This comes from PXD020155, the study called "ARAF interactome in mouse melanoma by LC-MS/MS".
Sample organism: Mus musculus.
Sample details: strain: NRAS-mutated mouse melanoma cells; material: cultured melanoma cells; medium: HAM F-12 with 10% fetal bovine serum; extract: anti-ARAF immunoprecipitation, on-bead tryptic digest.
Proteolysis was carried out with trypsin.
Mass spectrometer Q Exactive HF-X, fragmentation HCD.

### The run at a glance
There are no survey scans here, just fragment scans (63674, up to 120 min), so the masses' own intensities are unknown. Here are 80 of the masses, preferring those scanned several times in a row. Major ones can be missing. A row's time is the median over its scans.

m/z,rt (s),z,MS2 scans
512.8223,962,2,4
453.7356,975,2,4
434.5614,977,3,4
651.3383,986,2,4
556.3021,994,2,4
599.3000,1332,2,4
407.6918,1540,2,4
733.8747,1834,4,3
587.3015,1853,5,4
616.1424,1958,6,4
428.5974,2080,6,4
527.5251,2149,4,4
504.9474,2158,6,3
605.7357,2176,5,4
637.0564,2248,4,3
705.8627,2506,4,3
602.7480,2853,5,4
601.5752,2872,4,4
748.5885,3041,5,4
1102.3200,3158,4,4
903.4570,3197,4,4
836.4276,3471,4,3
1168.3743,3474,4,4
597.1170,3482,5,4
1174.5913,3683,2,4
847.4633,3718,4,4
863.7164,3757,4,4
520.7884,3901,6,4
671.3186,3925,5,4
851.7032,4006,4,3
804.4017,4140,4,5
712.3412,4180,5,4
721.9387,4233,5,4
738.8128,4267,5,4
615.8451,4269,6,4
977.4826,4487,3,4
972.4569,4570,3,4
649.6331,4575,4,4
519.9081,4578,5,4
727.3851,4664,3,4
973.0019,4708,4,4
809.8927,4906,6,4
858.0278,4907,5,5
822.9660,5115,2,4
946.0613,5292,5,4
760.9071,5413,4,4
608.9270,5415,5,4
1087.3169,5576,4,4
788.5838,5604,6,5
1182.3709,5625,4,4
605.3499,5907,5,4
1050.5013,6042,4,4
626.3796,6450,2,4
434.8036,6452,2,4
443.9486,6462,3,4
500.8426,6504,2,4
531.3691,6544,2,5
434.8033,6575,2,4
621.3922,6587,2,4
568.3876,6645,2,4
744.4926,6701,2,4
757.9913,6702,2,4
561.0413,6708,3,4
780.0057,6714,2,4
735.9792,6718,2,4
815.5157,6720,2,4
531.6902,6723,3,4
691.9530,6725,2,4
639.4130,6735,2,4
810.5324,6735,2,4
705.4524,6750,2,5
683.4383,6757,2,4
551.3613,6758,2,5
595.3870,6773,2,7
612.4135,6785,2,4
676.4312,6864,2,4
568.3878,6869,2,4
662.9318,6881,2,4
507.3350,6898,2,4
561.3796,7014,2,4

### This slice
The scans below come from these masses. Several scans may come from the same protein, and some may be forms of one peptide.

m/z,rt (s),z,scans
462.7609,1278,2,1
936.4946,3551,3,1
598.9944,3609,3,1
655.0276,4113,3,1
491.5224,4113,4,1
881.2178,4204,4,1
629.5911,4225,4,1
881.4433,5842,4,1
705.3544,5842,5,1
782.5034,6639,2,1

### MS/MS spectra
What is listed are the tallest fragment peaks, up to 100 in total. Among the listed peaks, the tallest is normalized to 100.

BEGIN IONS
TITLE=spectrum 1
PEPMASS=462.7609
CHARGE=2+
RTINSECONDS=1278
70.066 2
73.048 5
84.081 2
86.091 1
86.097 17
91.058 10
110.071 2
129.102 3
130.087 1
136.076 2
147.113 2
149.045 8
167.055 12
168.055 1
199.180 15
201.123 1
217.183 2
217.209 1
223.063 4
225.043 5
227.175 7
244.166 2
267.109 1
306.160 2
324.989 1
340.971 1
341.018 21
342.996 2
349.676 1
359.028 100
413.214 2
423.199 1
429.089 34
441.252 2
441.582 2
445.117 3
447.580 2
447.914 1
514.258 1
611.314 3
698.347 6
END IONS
Best match: LLSPTHEK (prob. 0.99)
Source protein: Ubiquitin carboxyl-terminal hydrolase 10 (Usp10, P52479)
Assigned peaks: y1 = 147.113, y3 = 413.214, y4 = 514.258, y5 = 611.314, y5²⁺ = 306.160, y6 = 698.347, y6²⁺ = 349.676, b2 = 227.175, y1-H2O = 129.102, y1-NH3 = 130.087, a2 = 199.180, internal SPTH = 423.199, Imm-P = 70.066, Imm-K-NH3 = 84.081, Imm-L/I = 86.097, Imm-H = 110.071

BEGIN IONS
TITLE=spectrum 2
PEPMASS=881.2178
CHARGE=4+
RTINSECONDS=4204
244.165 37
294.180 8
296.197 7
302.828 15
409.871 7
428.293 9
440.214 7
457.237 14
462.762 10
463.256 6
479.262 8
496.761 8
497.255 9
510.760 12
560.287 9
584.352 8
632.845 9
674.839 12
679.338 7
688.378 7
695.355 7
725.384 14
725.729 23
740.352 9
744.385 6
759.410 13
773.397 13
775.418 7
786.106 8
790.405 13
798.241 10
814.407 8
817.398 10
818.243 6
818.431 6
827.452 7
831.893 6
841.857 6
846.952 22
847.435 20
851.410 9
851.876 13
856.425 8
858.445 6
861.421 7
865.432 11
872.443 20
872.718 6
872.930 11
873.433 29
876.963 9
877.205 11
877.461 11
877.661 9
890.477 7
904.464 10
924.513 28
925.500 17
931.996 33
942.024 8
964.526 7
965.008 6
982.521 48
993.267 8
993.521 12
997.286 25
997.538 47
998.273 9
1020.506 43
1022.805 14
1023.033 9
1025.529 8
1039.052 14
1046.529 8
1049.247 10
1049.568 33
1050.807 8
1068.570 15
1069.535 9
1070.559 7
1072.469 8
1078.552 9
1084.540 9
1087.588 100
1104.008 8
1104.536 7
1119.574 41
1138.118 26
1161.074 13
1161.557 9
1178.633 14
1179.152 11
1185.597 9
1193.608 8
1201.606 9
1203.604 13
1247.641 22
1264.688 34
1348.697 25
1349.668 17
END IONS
Best match: TSITRQADFVQTPITGIFGGHIRSVVYQQSSK (prob. 0.90)
Source protein: Ubiquitin carboxyl-terminal hydrolase 10 (Usp10, P52479)
Assigned peaks: y6 = 740.352, y9 = 1025.529, y14²⁺ = 773.397, y15²⁺ = 846.952, y17²⁺ = 931.996, y18²⁺ = 982.521, y19²⁺ = 1039.052, y20²⁺ = 1087.588, y20³⁺ = 725.384, y21²⁺ = 1138.118, b8 = 873.433, b9 = 1020.506, b9²⁺ = 510.760, b10 = 1119.574, b10²⁺ = 560.287, b11 = 1247.641, b12 = 1348.697, b12²⁺ = 674.839, y22-NH3²⁺ = 1193.608, b8-NH3 = 856.425, p-NH3⁴⁺ = 876.963

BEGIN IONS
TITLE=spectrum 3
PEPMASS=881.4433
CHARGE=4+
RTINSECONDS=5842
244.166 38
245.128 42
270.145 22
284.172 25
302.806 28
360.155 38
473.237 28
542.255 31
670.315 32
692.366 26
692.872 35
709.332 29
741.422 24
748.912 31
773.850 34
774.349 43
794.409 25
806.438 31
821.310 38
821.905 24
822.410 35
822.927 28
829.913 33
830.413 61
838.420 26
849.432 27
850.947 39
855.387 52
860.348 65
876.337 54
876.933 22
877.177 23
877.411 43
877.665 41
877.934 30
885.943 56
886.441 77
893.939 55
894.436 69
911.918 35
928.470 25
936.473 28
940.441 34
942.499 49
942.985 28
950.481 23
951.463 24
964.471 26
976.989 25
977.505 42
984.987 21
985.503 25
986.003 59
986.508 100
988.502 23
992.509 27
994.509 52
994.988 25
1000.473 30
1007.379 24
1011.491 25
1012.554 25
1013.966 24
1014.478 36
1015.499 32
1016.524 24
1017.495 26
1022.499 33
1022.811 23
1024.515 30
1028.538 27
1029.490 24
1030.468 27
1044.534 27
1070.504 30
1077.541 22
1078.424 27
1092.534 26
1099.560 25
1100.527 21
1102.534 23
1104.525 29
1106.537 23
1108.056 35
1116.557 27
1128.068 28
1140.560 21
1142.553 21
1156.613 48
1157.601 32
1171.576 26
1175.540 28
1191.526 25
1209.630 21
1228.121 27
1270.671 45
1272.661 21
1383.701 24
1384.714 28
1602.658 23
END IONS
Best match: SSLSEKGRQEDAEEYLGFILNGLHEEMLSLK (prob. 0.90)
Source protein: Ubiquitin carboxyl-terminal hydrolase 10 (Usp10, P52479)
Assigned peaks: y7 = 849.432, y8 = 986.508, y9 = 1099.560, y10 = 1156.613, y11 = 1270.671, y12²⁺ = 692.366, y13²⁺ = 748.912, y15²⁺ = 850.947, y25³⁺ = 964.471, b10 = 1102.534, b13²⁺ = 709.332, b14²⁺ = 773.850, b15²⁺ = 855.387, b16²⁺ = 911.918, b17²⁺ = 940.441, b18²⁺ = 1013.966, b19²⁺ = 1070.504, y18-H2O²⁺ = 1044.534, b3-H2O = 270.145, p-H2O⁴⁺ = 876.933, p-NH3⁴⁺ = 877.177, y12²⁺ isotope = 692.872, b14²⁺ isotope = 774.349

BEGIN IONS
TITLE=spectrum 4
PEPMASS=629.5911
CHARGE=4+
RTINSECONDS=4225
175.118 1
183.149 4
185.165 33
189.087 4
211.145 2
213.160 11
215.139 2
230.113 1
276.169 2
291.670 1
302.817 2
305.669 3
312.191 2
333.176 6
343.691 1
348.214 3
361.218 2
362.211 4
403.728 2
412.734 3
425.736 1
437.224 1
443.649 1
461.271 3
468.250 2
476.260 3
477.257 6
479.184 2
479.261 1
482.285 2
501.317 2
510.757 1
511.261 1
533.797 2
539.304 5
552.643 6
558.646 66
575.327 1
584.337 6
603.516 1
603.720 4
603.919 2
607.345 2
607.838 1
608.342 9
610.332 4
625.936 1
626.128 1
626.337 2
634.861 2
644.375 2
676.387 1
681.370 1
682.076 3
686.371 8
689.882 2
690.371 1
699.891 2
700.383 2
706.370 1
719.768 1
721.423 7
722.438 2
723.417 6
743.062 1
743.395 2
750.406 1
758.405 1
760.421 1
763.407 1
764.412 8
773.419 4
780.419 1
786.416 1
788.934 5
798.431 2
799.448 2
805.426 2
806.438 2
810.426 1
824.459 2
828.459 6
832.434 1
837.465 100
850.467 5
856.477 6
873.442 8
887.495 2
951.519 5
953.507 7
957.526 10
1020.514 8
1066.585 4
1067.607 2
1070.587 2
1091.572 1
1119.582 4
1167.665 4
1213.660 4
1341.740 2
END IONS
Compared with scan 2, the neutral mass is about 1006.51 Da lighter. Shared peaks include scan 2's b8, b9, b9²⁺ and b10. Moved by the same mass, divided by the ion's charge: that scan's y15²⁺ to 343.691 (y6²⁺ here), y18²⁺ to 479.261 (y9²⁺ here), y20²⁺ to 584.337 (y11²⁺ here), y21²⁺ to 634.861 (y12²⁺ here).
Best match: TSITRQADFVQTPITGIFGGHIR (prob. 0.99)
Source protein: Ubiquitin carboxyl-terminal hydrolase 10 (Usp10, P52479)
Assigned peaks: y1 = 175.118, y4 = 482.285, y5 = 539.304, y6 = 686.371, y6²⁺ = 343.691, y7 = 799.448, y8 = 856.477, y9 = 957.526, y9²⁺ = 479.261, y11 = 1167.665, y11²⁺ = 584.337, y12²⁺ = 634.861, y17³⁺ = 610.332, y22³⁺ = 805.426, b2 = 189.087, b7 = 758.405, b8 = 873.442, b8²⁺ = 437.224, b9 = 1020.514, b9²⁺ = 510.757, b10 = 1119.582, b21³⁺ = 743.395, y11-H2O²⁺ = 575.327, y12-NH3²⁺ = 626.337, y13-H2O²⁺ = 689.882, y13-NH3²⁺ = 690.371, b9²⁺ isotope = 511.261

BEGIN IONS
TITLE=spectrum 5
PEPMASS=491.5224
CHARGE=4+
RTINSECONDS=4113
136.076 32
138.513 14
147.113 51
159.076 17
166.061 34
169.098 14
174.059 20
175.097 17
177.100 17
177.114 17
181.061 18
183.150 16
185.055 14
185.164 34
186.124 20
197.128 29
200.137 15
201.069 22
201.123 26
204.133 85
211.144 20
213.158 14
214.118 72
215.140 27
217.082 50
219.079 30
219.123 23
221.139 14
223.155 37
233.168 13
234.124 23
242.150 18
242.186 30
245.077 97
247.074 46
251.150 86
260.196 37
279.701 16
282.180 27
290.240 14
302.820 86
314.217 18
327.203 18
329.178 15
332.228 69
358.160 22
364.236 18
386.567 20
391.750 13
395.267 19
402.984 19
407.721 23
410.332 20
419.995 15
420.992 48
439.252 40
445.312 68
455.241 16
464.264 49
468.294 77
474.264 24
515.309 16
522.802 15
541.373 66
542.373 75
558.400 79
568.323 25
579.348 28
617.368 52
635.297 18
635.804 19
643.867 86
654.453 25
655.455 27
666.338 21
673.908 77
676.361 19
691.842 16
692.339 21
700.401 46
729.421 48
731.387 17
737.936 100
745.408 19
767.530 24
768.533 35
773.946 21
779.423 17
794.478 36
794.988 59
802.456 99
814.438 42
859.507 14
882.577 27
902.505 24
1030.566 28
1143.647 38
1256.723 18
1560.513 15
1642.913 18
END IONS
Best match: MDELQLFRGDTVLLKGK (prob. 0.99)
Source protein: Transitional endoplasmic reticulum ATPase (Vcp, Q01853)
Assigned peaks: y1 = 147.113, y2 = 204.133, y3 = 332.228, y4 = 445.312, y5 = 558.400, y5²⁺ = 279.701, y11²⁺ = 617.368, y12²⁺ = 673.908, y13²⁺ = 737.936, y14²⁺ = 794.478, b2 = 247.074, y2-H2O = 186.124, y3-H2O = 314.217, y5-NH3 = 541.373, y13-NH3²⁺ = 729.421, a2 = 219.079, internal DEL = 358.160

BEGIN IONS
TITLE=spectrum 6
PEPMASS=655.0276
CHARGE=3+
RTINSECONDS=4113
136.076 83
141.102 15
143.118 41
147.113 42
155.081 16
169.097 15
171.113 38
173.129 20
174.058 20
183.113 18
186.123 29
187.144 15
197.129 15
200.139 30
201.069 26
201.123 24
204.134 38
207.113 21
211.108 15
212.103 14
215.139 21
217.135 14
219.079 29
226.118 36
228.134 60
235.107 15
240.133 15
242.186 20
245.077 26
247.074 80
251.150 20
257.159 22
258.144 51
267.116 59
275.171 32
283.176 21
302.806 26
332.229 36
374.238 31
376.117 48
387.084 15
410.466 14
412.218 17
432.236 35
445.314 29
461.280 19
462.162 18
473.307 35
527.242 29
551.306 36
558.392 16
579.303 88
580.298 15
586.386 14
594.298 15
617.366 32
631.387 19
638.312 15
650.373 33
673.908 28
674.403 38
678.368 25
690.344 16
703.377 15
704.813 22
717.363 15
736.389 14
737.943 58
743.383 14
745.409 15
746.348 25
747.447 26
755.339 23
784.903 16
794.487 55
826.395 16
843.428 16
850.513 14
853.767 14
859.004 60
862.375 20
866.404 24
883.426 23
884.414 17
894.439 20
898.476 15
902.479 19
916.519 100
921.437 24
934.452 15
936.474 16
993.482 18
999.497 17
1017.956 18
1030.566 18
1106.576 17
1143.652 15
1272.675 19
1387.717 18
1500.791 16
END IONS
The same neutral mass as scan 5, in a different charge state and at about the same time. Shared peaks include that scan's y2, y3, y4, y5, y11²⁺, y12²⁺, y13²⁺ and y14²⁺.
Best match: MDELQLFRGDTVLLKGK (prob. 0.99)
Source protein: Transitional endoplasmic reticulum ATPase (Vcp, Q01853)
Assigned peaks: y1 = 147.113, y2 = 204.134, y3 = 332.229, y4 = 445.314, y5 = 558.392, y11²⁺ = 617.366, y12²⁺ = 673.908, y13²⁺ = 737.943, y14²⁺ = 794.487, y15²⁺ = 859.004, y16²⁺ = 916.519, b2 = 247.074, b3 = 376.117, y2-H2O = 186.123, a2 = 219.079

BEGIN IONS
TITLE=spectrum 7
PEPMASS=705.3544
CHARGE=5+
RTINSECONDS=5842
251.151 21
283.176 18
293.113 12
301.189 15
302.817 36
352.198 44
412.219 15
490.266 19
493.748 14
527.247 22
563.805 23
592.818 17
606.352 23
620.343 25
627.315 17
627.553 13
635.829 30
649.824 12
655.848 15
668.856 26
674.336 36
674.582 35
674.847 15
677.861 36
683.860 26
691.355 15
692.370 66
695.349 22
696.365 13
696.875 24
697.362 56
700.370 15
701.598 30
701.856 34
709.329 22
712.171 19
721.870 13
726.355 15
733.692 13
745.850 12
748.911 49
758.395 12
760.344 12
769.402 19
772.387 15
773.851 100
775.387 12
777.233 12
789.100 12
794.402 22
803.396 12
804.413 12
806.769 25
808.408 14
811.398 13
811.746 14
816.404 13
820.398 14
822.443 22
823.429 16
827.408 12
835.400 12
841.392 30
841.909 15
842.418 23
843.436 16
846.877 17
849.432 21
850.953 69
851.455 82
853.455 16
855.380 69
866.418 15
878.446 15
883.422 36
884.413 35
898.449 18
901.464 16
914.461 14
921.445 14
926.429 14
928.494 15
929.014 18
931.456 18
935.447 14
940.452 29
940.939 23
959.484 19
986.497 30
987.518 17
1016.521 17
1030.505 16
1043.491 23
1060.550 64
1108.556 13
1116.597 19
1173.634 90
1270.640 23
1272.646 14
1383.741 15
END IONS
Same neutral mass as scan 3, at another charge and at about the same time. The peaks in common include scan 3's b14²⁺, b15²⁺, b17²⁺, y7, y8, y12²⁺, y13²⁺ and y15²⁺.
Best match: SSLSEKGRQEDAEEYLGFILNGLHEEMLSLK (prob. 0.90)
Source protein: Ubiquitin carboxyl-terminal hydrolase 10 (Usp10, P52479)
Assigned peaks: y7 = 849.432, y8 = 986.497, y8²⁺ = 493.748, y11 = 1270.640, y11²⁺ = 635.829, y12 = 1383.741, y12²⁺ = 692.370, y13²⁺ = 748.911, y14²⁺ = 822.443, y15²⁺ = 850.953, y20³⁺ = 769.402, b13²⁺ = 709.329, b14²⁺ = 773.851, b15²⁺ = 855.380, b17²⁺ = 940.452, y11-NH3²⁺ = 627.315, y12-NH3²⁺ = 683.860, b15-NH3²⁺ = 846.877, y15²⁺ isotope = 851.455

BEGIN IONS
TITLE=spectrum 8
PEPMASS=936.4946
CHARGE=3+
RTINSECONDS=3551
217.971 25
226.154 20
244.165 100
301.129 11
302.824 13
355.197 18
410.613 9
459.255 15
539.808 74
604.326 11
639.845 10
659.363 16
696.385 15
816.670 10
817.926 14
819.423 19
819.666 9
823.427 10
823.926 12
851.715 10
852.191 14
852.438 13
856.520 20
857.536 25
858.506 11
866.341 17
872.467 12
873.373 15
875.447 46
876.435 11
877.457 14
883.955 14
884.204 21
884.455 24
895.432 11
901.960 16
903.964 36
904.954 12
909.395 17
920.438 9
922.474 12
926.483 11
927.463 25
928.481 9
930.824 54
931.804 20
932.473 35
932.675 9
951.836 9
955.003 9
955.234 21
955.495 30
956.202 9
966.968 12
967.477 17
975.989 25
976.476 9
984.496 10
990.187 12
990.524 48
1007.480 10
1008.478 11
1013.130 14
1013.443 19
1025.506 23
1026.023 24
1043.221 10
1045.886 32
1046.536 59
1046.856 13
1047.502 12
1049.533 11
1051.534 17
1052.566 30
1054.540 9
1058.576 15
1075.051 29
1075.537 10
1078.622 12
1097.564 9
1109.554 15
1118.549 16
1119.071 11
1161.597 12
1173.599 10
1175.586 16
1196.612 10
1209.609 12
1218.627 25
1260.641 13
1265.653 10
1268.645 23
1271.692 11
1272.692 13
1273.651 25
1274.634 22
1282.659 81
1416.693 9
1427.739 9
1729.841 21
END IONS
Best match: NRPNRLIVDEAINEDNSVVSLSQPK (prob. 0.99)
Source protein: Transitional endoplasmic reticulum ATPase (Vcp, Q01853)
Assigned peaks: y2 = 244.165, y4 = 459.255, y6 = 659.363, y10 = 1058.576, y11 = 1173.599, y13 = 1416.693, y16 = 1729.841, b9 = 1078.622, b9²⁺ = 539.808, b10²⁺ = 604.326, b11²⁺ = 639.845, b12²⁺ = 696.385, b14²⁺ = 817.926, b15²⁺ = 875.447, b16²⁺ = 932.473, b17²⁺ = 975.989, b18²⁺ = 1025.506, b19²⁺ = 1075.051, b20²⁺ = 1118.549, b22²⁺ = 1218.627, b23²⁺ = 1282.659, y2-H2O = 226.154, y3-NH3 = 355.197, y23-NH3²⁺ = 1260.641, b17-H2O²⁺ = 966.968, b17-NH3²⁺ = 967.477, b20-H2O²⁺ = 1109.554, b22-H2O²⁺ = 1209.609, b23-H2O²⁺ = 1273.651, p-NH3³⁺ = 930.824

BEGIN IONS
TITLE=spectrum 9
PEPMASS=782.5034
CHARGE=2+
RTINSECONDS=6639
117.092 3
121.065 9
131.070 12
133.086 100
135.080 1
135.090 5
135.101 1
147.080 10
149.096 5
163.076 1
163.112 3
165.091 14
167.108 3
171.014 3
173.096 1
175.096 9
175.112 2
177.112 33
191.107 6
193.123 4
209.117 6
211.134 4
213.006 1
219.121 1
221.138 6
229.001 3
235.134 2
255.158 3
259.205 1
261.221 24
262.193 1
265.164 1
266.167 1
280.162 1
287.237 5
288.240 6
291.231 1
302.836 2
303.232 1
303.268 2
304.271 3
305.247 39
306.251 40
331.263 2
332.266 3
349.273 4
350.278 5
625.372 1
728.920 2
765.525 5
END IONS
Best match: no reliable match

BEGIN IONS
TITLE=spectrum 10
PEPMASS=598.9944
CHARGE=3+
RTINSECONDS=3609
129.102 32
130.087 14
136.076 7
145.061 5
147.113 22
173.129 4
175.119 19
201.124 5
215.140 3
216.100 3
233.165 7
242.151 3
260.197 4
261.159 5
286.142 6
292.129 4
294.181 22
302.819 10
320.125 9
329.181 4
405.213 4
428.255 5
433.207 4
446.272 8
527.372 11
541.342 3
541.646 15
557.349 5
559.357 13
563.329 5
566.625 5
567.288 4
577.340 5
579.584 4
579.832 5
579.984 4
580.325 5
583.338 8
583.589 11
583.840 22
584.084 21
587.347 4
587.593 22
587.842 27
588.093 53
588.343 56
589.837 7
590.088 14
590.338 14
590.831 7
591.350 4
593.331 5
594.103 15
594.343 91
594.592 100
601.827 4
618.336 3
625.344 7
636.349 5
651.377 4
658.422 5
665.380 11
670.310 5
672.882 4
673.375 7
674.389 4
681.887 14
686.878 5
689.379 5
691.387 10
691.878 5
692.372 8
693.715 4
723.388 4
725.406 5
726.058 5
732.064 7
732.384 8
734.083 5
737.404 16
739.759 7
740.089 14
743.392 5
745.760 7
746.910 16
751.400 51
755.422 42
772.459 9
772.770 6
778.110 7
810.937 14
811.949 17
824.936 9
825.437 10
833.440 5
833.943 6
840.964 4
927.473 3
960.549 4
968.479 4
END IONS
Best match: GDIFLVRGGMRAVEFK (prob. 0.99)
Source protein: Transitional endoplasmic reticulum ATPase (Vcp, Q01853)
Assigned peaks: y1 = 147.113, y2 = 294.181, y5 = 593.331, y11²⁺ = 625.344, y12²⁺ = 681.887, y13²⁺ = 755.422, y14³⁺ = 541.646, y15³⁺ = 579.984, b3 = 286.142, b4 = 433.207, b11²⁺ = 601.827, b13²⁺ = 686.878, b14²⁺ = 751.400, b15²⁺ = 824.936, y1-H2O = 129.102, y1-NH3 = 130.087, y3-H2O = 405.213, y12-H2O²⁺ = 672.882, y12-NH3²⁺ = 673.375, y13-NH3²⁺ = 746.910, a2 = 145.061, b15²⁺ isotope = 825.437

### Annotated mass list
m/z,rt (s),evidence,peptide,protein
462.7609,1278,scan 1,LLSPTHEK,Usp10
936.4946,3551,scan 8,NRPNRLIVDEAINEDNSVVSLSQPK,Vcp
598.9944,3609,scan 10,GDIFLVRGGMRAVEFK,Vcp
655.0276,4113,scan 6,MDELQLFRGDTVLLKGK,Vcp
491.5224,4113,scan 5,MDELQLFRGDTVLLKGK,Vcp
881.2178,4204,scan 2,TSITRQADFVQTPITGIFGGHIRSVVYQQSSK,Usp10
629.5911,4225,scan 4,TSITRQADFVQTPITGIFGGHIR,Usp10
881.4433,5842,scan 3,SSLSEKGRQEDAEEYLGFILNGLHEEMLSLK,Usp10
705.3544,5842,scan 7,SSLSEKGRQEDAEEYLGFILNGLHEEMLSLK,Usp10
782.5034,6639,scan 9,unassigned,-

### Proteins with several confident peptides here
- Scans 1, 2, 3, 4 and 7: 4 peptides of Ubiquitin carboxyl-terminal hydrolase 10 (Usp10, P52479). These scans cover residues 507-537, 539-546 and 583-614 of its 792 residues.
- Scans 5, 6, 8 and 10: 3 peptides of Transitional endoplasmic reticulum ATPase (Vcp, Q01853). These scans cover residues 21-62 and 149-164 of its 806 residues.